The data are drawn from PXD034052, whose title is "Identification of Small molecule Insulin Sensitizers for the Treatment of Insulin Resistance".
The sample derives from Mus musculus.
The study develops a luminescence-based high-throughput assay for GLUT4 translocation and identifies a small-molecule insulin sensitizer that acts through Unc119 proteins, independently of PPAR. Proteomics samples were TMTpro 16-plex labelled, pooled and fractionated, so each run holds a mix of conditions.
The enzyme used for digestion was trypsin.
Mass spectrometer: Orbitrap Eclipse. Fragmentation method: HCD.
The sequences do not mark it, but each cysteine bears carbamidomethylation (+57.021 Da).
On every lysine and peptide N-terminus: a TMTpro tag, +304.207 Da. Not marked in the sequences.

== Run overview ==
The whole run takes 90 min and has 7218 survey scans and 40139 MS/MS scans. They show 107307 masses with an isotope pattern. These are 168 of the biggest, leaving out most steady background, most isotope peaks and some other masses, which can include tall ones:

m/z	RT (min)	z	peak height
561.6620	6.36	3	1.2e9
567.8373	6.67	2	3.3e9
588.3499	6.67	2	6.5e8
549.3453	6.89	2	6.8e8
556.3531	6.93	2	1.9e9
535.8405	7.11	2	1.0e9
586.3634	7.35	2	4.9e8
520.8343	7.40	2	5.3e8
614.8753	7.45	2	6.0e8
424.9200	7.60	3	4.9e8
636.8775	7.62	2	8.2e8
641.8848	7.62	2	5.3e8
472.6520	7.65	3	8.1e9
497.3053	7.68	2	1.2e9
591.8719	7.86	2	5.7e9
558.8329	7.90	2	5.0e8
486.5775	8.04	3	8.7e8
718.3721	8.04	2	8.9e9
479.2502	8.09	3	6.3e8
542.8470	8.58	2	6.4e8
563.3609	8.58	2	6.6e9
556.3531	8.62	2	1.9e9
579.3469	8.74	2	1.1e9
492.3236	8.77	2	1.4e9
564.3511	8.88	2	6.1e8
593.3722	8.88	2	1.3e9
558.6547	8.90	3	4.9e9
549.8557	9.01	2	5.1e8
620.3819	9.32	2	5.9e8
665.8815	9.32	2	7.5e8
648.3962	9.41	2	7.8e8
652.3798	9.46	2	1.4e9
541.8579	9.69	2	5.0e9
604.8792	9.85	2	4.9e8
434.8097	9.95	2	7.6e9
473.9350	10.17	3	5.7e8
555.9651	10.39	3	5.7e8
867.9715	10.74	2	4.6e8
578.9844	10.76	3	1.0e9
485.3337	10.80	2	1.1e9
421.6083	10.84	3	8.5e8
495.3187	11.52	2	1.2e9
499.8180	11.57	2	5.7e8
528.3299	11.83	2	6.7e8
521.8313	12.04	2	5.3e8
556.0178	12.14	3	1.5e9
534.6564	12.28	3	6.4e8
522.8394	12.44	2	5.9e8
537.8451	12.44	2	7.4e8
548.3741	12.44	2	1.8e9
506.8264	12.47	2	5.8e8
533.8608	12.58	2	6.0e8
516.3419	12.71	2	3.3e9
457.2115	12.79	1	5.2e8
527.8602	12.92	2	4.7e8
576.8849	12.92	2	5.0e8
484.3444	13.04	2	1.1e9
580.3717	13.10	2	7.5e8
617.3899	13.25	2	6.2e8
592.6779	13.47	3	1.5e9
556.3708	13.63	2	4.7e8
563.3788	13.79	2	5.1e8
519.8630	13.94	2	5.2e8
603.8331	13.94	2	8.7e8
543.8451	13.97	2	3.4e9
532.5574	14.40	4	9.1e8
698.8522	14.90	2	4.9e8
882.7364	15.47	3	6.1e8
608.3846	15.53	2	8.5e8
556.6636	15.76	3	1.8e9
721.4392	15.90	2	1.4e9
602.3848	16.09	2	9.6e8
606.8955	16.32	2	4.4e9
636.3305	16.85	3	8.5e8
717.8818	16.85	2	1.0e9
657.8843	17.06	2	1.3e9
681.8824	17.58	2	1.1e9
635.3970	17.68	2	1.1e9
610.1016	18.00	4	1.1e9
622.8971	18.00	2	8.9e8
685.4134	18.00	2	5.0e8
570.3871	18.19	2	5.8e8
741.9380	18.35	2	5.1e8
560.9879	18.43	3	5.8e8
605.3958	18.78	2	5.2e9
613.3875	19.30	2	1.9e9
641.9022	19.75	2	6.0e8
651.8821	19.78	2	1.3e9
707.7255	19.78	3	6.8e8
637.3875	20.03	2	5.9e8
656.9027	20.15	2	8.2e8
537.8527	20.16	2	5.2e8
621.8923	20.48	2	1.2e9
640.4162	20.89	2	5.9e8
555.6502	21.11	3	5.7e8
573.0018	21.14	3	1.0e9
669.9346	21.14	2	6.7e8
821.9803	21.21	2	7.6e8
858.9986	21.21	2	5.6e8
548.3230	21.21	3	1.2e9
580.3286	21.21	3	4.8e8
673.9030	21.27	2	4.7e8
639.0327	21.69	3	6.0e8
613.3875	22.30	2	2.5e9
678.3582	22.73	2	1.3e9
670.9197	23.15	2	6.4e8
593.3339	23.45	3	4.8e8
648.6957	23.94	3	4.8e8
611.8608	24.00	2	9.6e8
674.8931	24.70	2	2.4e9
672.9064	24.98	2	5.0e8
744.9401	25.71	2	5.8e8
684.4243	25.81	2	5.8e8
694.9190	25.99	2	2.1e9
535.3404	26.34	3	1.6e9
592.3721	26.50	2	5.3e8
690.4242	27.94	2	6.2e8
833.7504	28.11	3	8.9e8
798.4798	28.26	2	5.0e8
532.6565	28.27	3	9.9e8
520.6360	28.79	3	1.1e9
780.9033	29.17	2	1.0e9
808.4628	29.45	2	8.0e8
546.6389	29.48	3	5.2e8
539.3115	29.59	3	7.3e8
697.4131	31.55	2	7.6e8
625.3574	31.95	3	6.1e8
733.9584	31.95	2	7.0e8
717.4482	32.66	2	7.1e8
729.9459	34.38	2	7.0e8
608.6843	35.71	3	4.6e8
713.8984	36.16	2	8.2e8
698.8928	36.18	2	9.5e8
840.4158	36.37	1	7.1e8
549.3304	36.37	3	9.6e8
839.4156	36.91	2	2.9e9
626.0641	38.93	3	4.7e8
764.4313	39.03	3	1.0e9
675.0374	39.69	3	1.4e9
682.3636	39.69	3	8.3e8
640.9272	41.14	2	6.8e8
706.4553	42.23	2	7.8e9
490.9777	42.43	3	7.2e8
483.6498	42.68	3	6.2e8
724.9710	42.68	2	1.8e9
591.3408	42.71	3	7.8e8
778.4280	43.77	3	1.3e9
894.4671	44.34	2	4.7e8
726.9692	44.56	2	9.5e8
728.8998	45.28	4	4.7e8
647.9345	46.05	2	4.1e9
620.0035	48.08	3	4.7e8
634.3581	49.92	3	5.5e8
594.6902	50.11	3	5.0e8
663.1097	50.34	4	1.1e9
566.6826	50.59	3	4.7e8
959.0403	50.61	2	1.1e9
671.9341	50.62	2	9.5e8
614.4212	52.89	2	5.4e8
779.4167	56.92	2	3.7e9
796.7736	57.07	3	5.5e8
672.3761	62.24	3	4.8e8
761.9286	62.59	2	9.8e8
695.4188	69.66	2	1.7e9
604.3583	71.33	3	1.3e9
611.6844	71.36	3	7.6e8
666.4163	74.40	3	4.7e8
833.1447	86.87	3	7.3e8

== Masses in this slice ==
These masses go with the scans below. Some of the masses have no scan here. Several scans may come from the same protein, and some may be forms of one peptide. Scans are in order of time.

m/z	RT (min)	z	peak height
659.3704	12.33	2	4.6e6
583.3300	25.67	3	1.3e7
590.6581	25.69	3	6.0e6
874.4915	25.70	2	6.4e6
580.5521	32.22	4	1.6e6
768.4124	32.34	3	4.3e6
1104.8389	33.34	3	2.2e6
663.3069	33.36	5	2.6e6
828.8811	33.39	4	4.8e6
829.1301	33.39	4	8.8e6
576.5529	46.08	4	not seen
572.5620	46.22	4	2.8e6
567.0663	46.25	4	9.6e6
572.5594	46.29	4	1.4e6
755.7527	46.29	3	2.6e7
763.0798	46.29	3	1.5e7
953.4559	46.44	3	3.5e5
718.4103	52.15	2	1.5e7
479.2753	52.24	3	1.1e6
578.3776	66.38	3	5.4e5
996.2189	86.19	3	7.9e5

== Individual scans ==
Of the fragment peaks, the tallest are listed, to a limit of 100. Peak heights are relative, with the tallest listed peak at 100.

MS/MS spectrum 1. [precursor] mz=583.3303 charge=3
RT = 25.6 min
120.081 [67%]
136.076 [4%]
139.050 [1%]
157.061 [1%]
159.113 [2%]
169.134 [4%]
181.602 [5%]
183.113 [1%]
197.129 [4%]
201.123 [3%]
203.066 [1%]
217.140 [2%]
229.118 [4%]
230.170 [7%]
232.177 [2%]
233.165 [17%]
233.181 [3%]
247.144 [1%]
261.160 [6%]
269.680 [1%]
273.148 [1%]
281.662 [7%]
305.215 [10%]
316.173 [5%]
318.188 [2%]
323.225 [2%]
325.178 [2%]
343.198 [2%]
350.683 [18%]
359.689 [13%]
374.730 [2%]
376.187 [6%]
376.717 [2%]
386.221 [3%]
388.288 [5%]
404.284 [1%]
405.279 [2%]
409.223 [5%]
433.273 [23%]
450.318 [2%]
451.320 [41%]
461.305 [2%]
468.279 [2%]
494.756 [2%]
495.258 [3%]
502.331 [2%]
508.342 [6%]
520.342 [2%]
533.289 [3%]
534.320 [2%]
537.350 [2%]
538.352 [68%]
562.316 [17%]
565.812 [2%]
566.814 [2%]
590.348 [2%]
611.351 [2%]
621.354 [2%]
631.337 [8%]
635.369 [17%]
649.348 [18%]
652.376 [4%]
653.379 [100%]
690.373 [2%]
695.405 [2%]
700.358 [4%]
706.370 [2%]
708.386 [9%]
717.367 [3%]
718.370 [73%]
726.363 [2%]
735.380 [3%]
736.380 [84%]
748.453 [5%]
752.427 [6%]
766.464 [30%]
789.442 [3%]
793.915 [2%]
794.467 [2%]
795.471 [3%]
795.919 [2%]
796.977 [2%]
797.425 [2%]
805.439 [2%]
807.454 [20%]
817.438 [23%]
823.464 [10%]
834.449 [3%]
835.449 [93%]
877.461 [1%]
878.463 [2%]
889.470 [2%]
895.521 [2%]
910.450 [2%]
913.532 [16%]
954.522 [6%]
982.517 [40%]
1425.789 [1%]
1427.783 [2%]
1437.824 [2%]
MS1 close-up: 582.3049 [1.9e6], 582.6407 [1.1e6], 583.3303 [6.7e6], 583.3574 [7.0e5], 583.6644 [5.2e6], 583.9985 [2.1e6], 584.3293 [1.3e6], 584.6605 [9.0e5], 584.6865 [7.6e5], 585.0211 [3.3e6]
Call: QESSVFLDSK, probability 0.99
From: Arf-GAP with coiled-coil, ANK repeat and PH domain-containing protein 2 (Acap2, Q6ZQK5)
Explained peaks:
120.081	F immonium
201.123	int LD-CO
203.066	int DS
229.118	int LD
233.165	int FL-CO
247.144	int VF
261.160	int FL
269.680	y2^2
305.215	cleaved tag
318.188	y3-H2O^2
374.730	y4-H2O^2
376.187	int FLD
405.279	a1
433.273	b1
451.320	y1
520.342	y2-H2O
534.320	a2
538.352	y2
562.316	b2
621.354	a3
631.337	b3-H2O
635.369	y3-H2O
649.348	b3
653.379	y3
708.386	a4
718.370	b4-H2O
736.380	b4
748.453	y4-H2O
766.464	y4
807.454	a5
817.438	b5-H2O
835.449	b5
895.521	y5-H2O
913.532	y5
954.522	a6
982.517	b6

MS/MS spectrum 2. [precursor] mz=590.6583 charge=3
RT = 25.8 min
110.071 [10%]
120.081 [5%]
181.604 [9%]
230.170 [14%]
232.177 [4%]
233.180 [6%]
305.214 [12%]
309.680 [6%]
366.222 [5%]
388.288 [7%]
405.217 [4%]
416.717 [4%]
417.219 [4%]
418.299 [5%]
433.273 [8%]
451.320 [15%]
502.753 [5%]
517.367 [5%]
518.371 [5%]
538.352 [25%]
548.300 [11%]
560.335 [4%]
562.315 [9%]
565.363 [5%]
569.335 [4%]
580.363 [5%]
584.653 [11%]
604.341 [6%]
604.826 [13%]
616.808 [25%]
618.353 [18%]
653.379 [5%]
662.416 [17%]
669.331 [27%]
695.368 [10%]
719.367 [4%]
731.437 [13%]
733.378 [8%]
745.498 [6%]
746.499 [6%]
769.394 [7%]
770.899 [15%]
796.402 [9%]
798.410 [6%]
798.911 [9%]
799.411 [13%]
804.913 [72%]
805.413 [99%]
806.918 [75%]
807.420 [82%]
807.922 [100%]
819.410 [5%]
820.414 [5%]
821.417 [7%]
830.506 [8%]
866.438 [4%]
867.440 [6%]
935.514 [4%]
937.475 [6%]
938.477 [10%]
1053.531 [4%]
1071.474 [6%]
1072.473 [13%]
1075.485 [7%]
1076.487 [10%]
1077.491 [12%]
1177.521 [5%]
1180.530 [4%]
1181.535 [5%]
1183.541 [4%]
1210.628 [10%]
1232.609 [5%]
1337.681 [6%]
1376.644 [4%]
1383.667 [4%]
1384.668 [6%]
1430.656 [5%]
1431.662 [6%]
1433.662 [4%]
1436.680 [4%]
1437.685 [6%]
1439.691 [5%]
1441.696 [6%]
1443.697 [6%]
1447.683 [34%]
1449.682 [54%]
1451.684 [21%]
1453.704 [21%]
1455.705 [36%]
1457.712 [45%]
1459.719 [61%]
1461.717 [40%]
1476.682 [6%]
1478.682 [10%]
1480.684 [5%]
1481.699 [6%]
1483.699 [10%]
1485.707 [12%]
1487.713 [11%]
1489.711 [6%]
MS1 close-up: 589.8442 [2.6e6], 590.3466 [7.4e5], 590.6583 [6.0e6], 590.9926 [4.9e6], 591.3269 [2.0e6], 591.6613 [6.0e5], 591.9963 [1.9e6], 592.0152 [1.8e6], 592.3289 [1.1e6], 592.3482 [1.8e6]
Call: unidentified

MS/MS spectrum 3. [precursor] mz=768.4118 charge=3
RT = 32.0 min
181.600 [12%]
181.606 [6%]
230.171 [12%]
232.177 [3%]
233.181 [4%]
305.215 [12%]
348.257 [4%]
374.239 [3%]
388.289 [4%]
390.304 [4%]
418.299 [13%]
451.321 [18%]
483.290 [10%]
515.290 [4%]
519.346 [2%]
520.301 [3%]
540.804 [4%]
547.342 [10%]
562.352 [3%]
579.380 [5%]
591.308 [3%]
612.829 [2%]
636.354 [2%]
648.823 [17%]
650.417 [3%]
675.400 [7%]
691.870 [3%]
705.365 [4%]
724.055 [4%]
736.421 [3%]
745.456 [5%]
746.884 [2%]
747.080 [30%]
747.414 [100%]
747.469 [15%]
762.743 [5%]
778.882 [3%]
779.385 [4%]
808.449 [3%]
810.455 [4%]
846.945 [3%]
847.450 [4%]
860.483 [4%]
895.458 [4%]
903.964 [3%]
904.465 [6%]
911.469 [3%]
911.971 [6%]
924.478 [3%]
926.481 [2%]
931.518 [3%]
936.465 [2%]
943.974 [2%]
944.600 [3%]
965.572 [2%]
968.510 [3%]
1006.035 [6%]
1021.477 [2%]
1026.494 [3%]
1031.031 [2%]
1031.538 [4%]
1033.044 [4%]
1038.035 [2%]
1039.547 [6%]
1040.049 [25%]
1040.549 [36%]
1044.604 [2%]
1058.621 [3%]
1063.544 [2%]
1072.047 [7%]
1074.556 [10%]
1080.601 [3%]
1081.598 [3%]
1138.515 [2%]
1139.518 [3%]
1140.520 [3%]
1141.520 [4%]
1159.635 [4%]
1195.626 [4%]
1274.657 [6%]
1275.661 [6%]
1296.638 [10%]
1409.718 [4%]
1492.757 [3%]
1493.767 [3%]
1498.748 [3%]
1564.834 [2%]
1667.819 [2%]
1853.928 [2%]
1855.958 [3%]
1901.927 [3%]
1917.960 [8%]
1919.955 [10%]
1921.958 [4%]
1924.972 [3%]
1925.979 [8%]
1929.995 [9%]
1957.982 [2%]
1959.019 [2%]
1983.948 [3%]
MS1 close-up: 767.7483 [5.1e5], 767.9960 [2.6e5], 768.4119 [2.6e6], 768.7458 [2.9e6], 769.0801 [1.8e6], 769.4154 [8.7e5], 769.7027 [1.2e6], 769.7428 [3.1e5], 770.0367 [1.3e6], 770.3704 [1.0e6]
Call: unknown

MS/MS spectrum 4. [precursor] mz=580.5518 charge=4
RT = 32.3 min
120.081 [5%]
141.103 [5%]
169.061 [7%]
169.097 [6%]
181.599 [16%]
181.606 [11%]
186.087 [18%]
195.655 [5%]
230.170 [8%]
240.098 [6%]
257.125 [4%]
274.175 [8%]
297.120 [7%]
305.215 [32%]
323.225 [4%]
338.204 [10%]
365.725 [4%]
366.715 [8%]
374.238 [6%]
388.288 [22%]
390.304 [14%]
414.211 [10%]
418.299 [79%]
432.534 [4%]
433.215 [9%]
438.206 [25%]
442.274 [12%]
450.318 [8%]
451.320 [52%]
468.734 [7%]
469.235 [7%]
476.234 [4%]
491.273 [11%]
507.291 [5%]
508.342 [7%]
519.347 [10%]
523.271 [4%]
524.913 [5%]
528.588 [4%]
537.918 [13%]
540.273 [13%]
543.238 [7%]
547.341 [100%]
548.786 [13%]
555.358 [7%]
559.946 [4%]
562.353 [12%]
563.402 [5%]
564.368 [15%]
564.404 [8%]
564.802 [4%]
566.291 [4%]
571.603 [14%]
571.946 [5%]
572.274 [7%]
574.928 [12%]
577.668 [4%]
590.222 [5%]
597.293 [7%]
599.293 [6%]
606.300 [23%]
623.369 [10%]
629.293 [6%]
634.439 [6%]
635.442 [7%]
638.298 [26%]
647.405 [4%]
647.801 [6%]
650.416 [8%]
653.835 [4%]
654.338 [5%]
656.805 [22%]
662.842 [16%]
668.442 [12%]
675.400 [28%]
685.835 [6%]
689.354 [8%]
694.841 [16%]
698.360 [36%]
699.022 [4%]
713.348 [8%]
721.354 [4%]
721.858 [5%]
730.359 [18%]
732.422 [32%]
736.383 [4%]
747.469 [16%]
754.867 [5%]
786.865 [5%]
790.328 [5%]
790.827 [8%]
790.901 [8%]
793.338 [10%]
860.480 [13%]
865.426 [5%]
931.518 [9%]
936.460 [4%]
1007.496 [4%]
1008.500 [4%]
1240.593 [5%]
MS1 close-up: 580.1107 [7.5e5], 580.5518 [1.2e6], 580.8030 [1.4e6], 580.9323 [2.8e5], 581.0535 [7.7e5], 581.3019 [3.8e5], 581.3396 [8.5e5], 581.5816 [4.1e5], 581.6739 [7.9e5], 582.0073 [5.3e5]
Call: LEQGQAIDDLM(+15.99)PAQK with a calcium ion in place of two protons (+37.947 Da) (unlocalised), probability 0.90
From: Creatine kinase B-type (Ckb, Q04447)
Explained peaks:
141.103	int PA-CO
169.097	int PA
186.087	int QG
257.125	int GQA
305.215	cleaved tag
365.725	y4-NH3^2
374.238	y4^2
390.304	a1
418.299	b1
451.320	y1
519.347	a2
547.341	b2
562.353	y2-NH3
606.300	y8-CH4SO^2
629.293	y8-H2O^2
638.298	y8^2
647.405	a3
650.416	y3
662.842	y9-CH4SO^2
675.400	b3
685.835	y9-H2O^2
694.841	y9^2
698.360	y10-CH4SO^2
721.354	y10-H2O^2
721.858	y10-H2O^2 M+1
730.359	y10^2
732.422	b4
747.469	y4
860.480	b5
931.518	b6

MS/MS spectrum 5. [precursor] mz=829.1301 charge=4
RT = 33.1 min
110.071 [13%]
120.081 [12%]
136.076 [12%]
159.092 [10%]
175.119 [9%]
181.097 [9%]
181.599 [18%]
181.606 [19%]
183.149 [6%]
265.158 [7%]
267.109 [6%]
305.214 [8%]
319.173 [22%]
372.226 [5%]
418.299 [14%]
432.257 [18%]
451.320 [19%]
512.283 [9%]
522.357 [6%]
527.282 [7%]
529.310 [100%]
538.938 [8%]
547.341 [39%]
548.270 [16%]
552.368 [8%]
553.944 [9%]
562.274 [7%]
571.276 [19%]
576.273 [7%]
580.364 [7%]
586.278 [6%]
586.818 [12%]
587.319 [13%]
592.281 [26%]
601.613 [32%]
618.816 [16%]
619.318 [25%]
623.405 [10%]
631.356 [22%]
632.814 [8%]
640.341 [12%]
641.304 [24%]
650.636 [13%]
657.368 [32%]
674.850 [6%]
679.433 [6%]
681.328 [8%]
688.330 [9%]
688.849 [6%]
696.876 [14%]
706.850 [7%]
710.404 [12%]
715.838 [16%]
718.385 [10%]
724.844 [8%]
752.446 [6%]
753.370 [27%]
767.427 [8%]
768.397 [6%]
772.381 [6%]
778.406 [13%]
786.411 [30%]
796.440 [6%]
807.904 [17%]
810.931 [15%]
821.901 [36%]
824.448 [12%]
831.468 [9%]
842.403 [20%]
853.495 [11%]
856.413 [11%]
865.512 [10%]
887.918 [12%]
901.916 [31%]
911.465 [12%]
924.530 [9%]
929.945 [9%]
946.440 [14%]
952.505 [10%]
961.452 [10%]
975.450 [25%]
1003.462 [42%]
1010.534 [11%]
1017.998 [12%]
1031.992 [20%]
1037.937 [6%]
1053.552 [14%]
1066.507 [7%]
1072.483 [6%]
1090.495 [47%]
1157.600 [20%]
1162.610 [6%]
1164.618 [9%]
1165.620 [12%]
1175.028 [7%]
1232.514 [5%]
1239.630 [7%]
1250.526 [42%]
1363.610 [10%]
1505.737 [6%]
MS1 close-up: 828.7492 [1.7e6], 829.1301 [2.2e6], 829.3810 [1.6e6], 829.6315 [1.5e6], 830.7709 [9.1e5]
Call: LEYGGQTWHEHCFLCSGCEQPLGSR with an M+1 precursor, probability 0.99
From: Four and a half LIM domains protein 3 (Fhl3, Q9R059)
Explained peaks:
110.071	H immonium
120.081	F immonium
136.076	Y immonium
159.092	W immonium
175.119	y1
265.158	y5^2
267.109	int HE
305.214	cleaved tag
319.173	y3
418.299	b1
432.257	y4
512.283	y5-NH3
529.310	y5
547.341	b2
548.270	b11^3
601.613	b12^3
640.341	y6-NH3
650.636	b13^3
657.368	y6
688.330	b14^3
688.849	b9^2
710.404	b3
753.370	b10^2
767.427	b4
768.397	y7-H2O
786.411	y7
821.901	b11^2
824.448	b5
901.916	b12^2
946.440	y8
952.505	b6
975.450	b13^2
1003.462	y9
1031.992	b14^2
1053.552	b7
1072.483	y10-H2O
1090.495	y10
1175.028	b17-H2O^2
1232.514	y11-H2O
1239.630	b8
1250.526	y11
1363.610	y12
1505.737	b10

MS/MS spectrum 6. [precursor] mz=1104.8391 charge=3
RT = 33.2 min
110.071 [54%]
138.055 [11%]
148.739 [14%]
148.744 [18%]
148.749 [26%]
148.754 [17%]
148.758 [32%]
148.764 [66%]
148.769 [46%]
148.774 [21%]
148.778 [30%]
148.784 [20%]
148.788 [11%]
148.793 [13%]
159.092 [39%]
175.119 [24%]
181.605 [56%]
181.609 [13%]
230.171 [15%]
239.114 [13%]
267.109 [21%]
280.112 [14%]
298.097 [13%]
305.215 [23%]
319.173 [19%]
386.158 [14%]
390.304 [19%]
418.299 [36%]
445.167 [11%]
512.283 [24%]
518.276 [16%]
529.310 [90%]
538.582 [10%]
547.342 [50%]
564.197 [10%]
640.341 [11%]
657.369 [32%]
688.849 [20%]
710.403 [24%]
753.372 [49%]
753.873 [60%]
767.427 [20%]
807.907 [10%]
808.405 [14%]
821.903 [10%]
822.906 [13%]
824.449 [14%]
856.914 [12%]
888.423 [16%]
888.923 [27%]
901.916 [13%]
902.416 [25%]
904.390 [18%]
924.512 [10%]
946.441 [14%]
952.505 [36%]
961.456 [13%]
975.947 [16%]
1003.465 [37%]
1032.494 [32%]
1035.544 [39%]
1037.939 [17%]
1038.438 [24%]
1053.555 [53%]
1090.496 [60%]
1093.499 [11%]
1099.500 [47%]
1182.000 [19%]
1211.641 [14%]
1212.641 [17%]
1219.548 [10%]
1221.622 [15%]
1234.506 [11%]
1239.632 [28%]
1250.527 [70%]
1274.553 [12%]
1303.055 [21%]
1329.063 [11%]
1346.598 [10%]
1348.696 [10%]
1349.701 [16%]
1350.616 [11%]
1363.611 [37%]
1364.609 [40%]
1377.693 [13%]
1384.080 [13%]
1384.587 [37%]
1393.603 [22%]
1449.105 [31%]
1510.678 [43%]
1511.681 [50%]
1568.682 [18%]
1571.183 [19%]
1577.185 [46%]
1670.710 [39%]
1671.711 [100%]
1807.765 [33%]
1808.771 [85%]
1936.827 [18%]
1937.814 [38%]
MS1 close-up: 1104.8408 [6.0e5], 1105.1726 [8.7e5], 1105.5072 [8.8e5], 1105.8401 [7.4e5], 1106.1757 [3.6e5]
Call: LEYGGQTWHEHCFLCSGCEQPLGSR, probability 0.99
From: Four and a half LIM domains protein 3 (Fhl3, Q9R059)
Explained peaks:
110.071	H immonium
159.092	W immonium
175.119	y1
239.114	int HE-CO
267.109	int HE
298.097	int HC
305.215	cleaved tag
319.173	y3
390.304	a1
418.299	b1
445.167	int HCF
512.283	y5-NH3
529.310	y5
547.342	b2
564.197	int HEHC
640.341	y6-NH3
657.369	y6
688.849	b9^2
710.403	b3
753.372	b10^2
753.873	b10^2 M+1
767.427	b4
821.903	b11^2
824.449	b5
901.916	b12^2
902.416	b12^2 M+1
904.390	y15^2
924.512	a6
946.441	y8
952.505	b6
1003.465	y9
1035.544	b7-H2O
1053.555	b7
1090.496	y10
1211.641	a8
1212.641	a8 M+1
1221.622	b8-H2O
1239.632	b8
1250.527	y11
1363.611	y12
1364.609	y12 M+1
1384.080	b20-NH3^2
1384.587	b20-NH3^2 M+1
1510.678	y13
1511.681	y13 M+1
1670.710	y14
1807.765	y15
1936.827	y16
1937.814	y16 M+1

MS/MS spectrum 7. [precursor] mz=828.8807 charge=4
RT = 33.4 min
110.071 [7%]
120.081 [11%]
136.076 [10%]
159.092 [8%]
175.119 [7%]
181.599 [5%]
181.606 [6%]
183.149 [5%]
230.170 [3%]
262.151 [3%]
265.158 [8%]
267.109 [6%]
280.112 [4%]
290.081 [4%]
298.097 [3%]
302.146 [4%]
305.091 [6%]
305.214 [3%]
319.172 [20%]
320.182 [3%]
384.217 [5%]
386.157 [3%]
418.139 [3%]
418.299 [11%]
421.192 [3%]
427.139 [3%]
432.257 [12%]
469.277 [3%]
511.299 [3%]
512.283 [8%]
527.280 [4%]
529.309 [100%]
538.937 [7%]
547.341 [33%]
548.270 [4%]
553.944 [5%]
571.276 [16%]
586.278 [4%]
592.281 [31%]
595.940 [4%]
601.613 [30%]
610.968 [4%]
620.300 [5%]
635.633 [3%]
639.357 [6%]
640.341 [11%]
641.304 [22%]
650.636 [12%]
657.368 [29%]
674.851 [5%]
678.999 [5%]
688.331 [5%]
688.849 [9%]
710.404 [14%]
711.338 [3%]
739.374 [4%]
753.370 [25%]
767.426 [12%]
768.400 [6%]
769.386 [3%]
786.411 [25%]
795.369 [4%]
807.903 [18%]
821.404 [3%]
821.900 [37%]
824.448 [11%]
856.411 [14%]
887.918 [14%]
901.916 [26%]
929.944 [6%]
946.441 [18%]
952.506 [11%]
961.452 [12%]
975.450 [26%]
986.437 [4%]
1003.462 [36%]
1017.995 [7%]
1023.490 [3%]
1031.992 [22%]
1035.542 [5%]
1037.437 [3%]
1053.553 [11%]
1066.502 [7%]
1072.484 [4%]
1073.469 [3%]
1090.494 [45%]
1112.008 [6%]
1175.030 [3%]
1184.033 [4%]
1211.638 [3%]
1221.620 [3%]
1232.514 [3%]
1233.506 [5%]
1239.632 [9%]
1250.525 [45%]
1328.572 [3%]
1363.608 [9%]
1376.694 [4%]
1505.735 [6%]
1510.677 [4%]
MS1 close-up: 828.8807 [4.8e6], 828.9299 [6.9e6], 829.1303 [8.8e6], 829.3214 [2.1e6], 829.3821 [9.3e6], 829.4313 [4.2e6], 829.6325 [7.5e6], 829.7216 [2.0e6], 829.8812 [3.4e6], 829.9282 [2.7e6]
Same neutral mass as scan 6, at another charge and at about the same time. Shared peaks include scan 6's y5, y6, y8, y9, y10, y11, y12 and y13.
Call: LEYGGQTWHEHCFLCSGCEQPLGSR, probability 0.99
From: Four and a half LIM domains protein 3 (Fhl3, Q9R059)
Explained peaks:
110.071	H immonium
120.081	F immonium
136.076	Y immonium
159.092	W immonium
175.119	y1
262.151	y2
265.158	y5^2
267.109	int HE
290.081	int CE
298.097	int HC
302.146	y3-NH3
305.091	int CSG
305.214	cleaved tag
319.172	y3
320.182	y6-H2O^2
418.139	int CEQ
418.299	b1
421.192	int CFL
427.139	int EHC
432.257	y4
511.299	y5-H2O
512.283	y5-NH3
529.309	y5
547.341	b2
548.270	b11^3
601.613	b12^3
639.357	y6-H2O
640.341	y6-NH3
650.636	b13^3
657.368	y6
688.331	b14^3
688.849	b9^2
710.404	b3
753.370	b10^2
767.426	b4
768.400	y7-H2O
769.386	y7-NH3
786.411	y7
821.900	b11^2
824.448	b5
901.916	b12^2
946.441	y8
952.506	b6
975.450	b13^2
986.437	y9-NH3
1003.462	y9
1031.992	b14^2
1035.542	b7-H2O
1037.437	y17^2
1053.553	b7
1072.484	y10-H2O
1073.469	y10-NH3
1090.494	y10
1112.008	b15^2
1175.030	b17-H2O^2
1184.033	b17^2
1211.638	a8
1221.620	b8-H2O
1232.514	y11-H2O
1233.506	y11-NH3
1239.632	b8
1250.525	y11
1328.572	b19^2
1363.608	y12
1376.694	b9
1505.735	b10
1510.677	y13

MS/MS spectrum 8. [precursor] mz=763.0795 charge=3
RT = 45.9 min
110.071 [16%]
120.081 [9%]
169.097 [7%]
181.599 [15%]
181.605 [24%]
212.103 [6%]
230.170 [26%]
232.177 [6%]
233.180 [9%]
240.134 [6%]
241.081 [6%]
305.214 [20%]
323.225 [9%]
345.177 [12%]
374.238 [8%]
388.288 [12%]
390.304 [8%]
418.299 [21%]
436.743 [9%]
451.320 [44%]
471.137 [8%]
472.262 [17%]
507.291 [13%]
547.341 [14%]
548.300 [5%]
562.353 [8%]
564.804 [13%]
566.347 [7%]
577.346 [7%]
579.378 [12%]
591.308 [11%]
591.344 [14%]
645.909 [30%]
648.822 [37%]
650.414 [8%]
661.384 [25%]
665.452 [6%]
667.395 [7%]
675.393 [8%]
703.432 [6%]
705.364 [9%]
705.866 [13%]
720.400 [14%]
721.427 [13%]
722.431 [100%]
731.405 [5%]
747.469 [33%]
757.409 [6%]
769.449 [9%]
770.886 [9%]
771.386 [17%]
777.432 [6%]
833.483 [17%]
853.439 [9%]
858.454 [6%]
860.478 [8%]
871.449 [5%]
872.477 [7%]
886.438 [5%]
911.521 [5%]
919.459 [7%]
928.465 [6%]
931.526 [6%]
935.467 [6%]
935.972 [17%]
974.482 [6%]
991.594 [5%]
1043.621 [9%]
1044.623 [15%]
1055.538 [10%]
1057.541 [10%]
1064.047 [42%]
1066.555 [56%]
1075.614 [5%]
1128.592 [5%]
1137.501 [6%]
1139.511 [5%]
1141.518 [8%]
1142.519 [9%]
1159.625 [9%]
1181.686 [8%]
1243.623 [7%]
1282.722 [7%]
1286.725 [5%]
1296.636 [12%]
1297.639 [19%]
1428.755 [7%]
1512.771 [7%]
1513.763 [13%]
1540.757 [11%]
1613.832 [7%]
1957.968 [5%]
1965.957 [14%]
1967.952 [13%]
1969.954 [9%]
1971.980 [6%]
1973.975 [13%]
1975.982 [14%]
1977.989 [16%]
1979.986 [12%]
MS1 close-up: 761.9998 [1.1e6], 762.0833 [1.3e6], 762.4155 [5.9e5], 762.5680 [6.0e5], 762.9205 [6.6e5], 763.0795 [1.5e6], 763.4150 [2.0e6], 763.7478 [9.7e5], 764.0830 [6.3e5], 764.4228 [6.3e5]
Relative to scan 4, this peptide measures about 31.96 Da lighter. Recurring here: scan 4's b2, b3, b5, b6, y1, y3, y4 and y4^2.
Call: LEQGQAIDDLMPAQK with a sodium ion in place of a proton (+21.982 Da) (unlocalised), probability 0.90
From: Creatine kinase B-type (Ckb, Q04447)
Explained peaks:
305.214	cleaved tag
374.238	y4^2
390.304	a1
418.299	b1
451.320	y1
547.341	b2
562.353	y2-NH3
564.804	y7^2
579.378	y2
650.414	y3
675.393	b3
705.866	y10-NH3^2
747.469	y4
757.409	precursor-NH3^3
860.478	b5
931.526	b6
935.467	y14^2
991.594	y6
1128.592	y7
1159.625	b8
1243.623	y8
1296.636	b9
1512.771	a11
1540.757	b11

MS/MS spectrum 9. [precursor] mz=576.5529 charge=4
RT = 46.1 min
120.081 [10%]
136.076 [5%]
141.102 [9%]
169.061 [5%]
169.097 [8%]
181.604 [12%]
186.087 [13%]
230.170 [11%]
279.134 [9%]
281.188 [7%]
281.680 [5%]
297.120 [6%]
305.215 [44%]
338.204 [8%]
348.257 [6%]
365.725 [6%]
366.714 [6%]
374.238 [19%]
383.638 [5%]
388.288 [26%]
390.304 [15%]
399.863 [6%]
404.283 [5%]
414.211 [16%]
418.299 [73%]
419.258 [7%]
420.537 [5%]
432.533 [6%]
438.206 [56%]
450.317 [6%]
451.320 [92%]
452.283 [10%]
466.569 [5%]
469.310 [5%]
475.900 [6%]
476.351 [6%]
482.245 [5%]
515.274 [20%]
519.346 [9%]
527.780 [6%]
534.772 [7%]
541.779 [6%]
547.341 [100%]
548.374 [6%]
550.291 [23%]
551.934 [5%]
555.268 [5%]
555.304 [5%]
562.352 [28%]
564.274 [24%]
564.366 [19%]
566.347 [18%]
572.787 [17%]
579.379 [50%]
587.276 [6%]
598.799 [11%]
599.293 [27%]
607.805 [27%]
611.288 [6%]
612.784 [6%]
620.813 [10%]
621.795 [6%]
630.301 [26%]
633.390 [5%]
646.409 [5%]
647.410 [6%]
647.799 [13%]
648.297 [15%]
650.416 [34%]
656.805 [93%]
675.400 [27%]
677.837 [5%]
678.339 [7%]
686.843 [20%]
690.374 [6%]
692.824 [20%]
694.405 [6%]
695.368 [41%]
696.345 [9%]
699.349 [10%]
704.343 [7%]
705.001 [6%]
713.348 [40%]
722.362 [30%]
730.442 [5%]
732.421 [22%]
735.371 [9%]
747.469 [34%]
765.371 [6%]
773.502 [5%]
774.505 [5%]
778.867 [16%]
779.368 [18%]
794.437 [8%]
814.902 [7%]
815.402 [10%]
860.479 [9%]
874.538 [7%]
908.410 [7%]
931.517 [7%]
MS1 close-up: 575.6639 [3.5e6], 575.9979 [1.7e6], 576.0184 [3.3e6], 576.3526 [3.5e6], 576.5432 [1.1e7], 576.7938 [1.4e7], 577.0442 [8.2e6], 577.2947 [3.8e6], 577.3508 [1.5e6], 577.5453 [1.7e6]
Call: no reliable match

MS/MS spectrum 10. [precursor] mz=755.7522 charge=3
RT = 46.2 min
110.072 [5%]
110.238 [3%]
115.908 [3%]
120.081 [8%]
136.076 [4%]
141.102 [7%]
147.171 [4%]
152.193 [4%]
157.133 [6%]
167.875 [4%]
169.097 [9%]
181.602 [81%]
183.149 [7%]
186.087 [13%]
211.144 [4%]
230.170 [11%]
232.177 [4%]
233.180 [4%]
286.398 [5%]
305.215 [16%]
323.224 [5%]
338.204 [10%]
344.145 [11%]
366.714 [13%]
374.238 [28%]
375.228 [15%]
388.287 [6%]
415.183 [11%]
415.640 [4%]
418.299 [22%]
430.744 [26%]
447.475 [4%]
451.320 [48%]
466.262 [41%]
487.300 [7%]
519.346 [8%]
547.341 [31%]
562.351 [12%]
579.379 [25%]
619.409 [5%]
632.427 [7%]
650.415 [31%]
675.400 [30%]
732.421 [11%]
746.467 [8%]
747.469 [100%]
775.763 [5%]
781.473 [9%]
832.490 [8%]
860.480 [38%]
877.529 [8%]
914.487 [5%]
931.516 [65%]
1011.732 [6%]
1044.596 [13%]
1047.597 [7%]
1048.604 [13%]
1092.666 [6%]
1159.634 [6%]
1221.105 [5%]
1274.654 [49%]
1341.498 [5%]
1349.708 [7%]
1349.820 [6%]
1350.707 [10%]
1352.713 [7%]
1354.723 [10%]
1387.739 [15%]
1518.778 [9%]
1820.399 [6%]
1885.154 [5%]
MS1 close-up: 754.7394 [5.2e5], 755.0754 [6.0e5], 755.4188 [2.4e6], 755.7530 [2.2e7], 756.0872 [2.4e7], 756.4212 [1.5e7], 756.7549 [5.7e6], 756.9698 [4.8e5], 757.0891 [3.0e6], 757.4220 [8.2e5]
Relative to scan 8, the neutral mass is about 21.98 Da lighter. Recurring here: that scan's b5, b6, b8, y1, y2, y3, y4 and y4^2. Shifted by that mass: scan 8's b9 to 1274.654, b11 to 1518.778.
Call: LEQGQAIDDLMPAQK, probability 0.99
From: Creatine kinase B-type (Ckb, Q04447)
Explained peaks:
141.102	int PA-CO
169.097	int PA
186.087	int QG
305.215	cleaved tag
344.145	int IDD
374.238	y4^2
415.183	int AIDD
418.299	b1
451.320	y1
519.346	a2
547.341	b2
562.351	y2-NH3
579.379	y2
650.415	y3
675.400	b3
732.421	b4
747.469	y4
832.490	a5
860.480	b5
914.487	b6-NH3
931.516	b6
1044.596	b7
1159.634	b8
1274.654	b9
1387.739	b10
1518.778	b11

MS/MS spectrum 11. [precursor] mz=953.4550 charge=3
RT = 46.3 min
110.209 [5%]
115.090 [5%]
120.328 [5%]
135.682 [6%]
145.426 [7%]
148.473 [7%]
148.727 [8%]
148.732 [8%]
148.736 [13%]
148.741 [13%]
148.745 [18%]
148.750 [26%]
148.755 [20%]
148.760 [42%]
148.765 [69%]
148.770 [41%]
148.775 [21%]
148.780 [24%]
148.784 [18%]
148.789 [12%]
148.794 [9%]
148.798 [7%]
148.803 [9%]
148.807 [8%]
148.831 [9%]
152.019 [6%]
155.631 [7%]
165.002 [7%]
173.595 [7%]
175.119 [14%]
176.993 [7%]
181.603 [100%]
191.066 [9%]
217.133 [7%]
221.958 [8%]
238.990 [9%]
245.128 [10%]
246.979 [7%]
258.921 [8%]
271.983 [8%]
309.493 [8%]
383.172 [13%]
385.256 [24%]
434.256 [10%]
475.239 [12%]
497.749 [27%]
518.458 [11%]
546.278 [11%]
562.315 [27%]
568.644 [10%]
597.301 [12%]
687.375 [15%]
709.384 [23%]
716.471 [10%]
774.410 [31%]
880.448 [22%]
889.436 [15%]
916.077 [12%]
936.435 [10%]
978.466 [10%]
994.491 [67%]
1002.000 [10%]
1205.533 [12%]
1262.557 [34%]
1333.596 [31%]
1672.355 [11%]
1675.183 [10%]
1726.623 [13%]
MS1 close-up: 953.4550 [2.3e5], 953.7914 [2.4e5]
Call: EQFGNNPFSSLAGNSDN(+0.98)SSSQPLR, probability 0.99
From: Ubiquilin-4 (Ubqln4, Q99NB8)
Explained peaks:
175.119	y1
385.256	y3
434.256	b1
562.315	b2
687.375	y6
709.384	b3
774.410	y7
880.448	b5
889.436	y8
994.491	b6
1205.533	y11
1262.557	y12
1333.596	y13

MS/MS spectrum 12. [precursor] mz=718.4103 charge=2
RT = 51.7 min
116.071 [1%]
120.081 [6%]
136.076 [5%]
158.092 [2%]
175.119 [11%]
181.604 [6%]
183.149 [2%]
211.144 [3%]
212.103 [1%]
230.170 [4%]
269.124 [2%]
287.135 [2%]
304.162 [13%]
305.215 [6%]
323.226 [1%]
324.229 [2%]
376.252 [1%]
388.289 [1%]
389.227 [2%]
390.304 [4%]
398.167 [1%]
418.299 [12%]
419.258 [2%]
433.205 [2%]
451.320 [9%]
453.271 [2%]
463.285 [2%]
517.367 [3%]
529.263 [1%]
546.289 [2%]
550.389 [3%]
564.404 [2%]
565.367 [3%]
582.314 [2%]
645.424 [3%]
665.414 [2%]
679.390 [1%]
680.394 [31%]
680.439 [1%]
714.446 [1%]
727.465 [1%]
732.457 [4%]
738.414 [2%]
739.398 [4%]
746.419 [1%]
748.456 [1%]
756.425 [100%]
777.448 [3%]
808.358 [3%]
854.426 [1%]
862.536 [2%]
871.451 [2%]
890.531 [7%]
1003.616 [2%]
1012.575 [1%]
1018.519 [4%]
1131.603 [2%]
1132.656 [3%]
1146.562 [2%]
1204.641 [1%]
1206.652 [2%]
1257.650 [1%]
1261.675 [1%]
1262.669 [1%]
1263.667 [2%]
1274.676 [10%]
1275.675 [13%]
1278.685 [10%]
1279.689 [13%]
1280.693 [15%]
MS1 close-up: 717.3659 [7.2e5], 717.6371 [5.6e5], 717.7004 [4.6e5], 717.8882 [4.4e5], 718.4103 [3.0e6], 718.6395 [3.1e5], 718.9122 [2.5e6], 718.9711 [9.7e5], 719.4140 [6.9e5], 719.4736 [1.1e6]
Call: LFDPIIEER, probability 0.99
From: Creatine kinase B-type (Ckb, Q04447)
Explained peaks:
120.081	F immonium
158.092	y1-NH3
175.119	y1
183.149	int PI-CO
211.144	int PI
287.135	y2-NH3
304.162	y2
305.215	cleaved tag
324.229	int PII
390.304	a1
418.299	b1
433.205	y3
453.271	int PIIE
529.263	y4-NH3
546.289	y4
565.367	b2
582.314	int PIIEE
680.394	b3
738.414	y6-H2O
739.398	y6-NH3
756.425	y6
777.448	b4
854.426	y7-NH3
862.536	a5
871.451	y7
890.531	b5
1003.616	b6
1018.519	y8
1132.656	b7

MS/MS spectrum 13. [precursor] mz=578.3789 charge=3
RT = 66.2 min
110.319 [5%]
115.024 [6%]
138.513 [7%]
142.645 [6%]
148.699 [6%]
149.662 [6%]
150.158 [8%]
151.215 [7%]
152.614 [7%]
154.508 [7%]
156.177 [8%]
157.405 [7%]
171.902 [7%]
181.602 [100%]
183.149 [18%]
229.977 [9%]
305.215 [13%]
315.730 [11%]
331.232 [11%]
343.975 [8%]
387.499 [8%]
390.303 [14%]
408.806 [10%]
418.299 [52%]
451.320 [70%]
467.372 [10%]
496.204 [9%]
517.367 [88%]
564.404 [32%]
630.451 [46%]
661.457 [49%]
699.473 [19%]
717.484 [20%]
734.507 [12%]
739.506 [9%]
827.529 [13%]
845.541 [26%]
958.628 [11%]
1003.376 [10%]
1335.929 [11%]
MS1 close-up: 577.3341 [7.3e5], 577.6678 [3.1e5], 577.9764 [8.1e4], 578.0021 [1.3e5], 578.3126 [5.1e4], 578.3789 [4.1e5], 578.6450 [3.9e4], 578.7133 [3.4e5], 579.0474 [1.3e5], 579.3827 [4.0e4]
Call: IVLSQLNPLK, probability 0.99
From: RNA polymerase I-specific transcription initiation factor RRN3 (Rrn3, B2RS91)
Explained peaks:
305.215	cleaved tag
331.232	y3^2
390.303	a1
418.299	b1
451.320	y1
517.367	b2
564.404	y2
630.451	b3
661.457	y3
699.473	b4-H2O
717.484	b4
827.529	b5-H2O
845.541	b5
958.628	b6

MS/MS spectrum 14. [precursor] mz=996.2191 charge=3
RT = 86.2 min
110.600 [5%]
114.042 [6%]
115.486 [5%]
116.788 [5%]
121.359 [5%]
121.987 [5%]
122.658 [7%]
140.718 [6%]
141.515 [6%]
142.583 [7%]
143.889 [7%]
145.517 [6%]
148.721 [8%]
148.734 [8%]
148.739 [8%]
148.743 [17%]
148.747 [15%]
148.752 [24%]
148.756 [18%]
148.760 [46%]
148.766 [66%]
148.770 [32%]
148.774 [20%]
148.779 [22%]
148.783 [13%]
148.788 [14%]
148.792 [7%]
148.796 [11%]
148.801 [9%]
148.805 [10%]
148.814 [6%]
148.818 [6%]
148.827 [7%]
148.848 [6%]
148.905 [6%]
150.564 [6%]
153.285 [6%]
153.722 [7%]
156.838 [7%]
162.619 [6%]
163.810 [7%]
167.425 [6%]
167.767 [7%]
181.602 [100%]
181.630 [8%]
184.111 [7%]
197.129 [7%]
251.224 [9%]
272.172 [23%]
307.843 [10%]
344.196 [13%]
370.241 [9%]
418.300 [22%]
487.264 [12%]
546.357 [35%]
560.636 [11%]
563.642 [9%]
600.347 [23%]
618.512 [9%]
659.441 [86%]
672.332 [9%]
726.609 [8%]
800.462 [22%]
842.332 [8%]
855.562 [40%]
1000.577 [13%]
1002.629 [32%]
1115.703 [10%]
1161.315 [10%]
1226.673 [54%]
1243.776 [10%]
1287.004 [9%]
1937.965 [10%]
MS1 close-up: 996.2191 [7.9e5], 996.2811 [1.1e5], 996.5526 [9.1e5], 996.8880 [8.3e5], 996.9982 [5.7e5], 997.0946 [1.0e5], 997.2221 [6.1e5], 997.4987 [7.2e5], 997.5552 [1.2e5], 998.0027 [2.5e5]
Call: LQLPVFLQQM(+15.99)QNPESLSILTNPR, probability 0.99
From: Ubiquilin-4 (Ubqln4, Q99NB8)
Explained peaks:
272.172	y2
344.196	int PVF
418.300	b1
487.264	y4
546.357	b2
600.347	y5
659.441	b3
800.462	y7
855.562	b5
1000.577	y9
1002.629	b6
1226.673	y11
1243.776	b8

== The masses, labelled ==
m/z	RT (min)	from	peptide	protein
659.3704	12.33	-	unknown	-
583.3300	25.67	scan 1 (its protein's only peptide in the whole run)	QESSVFLDSK	Acap2 (rests on one peptide)
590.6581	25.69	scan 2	unknown	-
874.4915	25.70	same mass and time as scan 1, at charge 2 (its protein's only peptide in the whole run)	QESSVFLDSK	Acap2 (rests on one peptide)
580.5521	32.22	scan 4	LEQGQAIDDLM(+15.99)PAQK and a calcium ion in place of two protons (+37.947 Da), position not fixed by the fragments	Ckb
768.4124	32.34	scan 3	unknown	-
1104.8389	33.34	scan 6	LEYGGQTWHEHCFLCSGCEQPLGSR	Fhl3
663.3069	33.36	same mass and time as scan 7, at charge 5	LEYGGQTWHEHCFLCSGCEQPLGSR	Fhl3
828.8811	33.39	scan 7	LEYGGQTWHEHCFLCSGCEQPLGSR	Fhl3
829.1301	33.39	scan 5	LEYGGQTWHEHCFLCSGCEQPLGSR with an M+1 precursor	Fhl3
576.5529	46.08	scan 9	unknown	-
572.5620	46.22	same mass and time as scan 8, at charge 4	LEQGQAIDDLMPAQK with a sodium ion in place of a proton (+21.982 Da) (unlocalised)	Ckb
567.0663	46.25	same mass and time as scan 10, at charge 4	LEQGQAIDDLMPAQK	Ckb
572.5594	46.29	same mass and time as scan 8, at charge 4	LEQGQAIDDLMPAQK and a sodium ion in place of a proton (+21.982 Da), position not fixed by the fragments	Ckb
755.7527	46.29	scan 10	LEQGQAIDDLMPAQK	Ckb
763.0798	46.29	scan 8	LEQGQAIDDLMPAQK, carrying a sodium ion in place of a proton (+21.982 Da) at an undetermined site	Ckb
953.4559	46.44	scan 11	EQFGNNPFSSLAGNSDN(+0.98)SSSQPLR	Ubqln4
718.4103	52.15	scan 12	LFDPIIEER	Ckb
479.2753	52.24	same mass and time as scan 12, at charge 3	LFDPIIEER	Ckb
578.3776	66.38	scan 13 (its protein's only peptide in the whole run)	IVLSQLNPLK	Rrn3 (rests on one peptide)
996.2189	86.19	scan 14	LQLPVFLQQM(+15.99)QNPESLSILTNPR	Ubqln4

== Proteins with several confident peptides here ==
- Scans 4, 8, 10 and 12: 2 peptides of Creatine kinase B-type (Ckb, Q04447). These scans cover residues 88-96 and 367-381 of its 381 residues.
- Scans 11 and 14: 2 peptides of Ubiquilin-4 (Ubqln4, Q99NB8). These scans cover residues 294-317 and 437-459 of its 596 residues.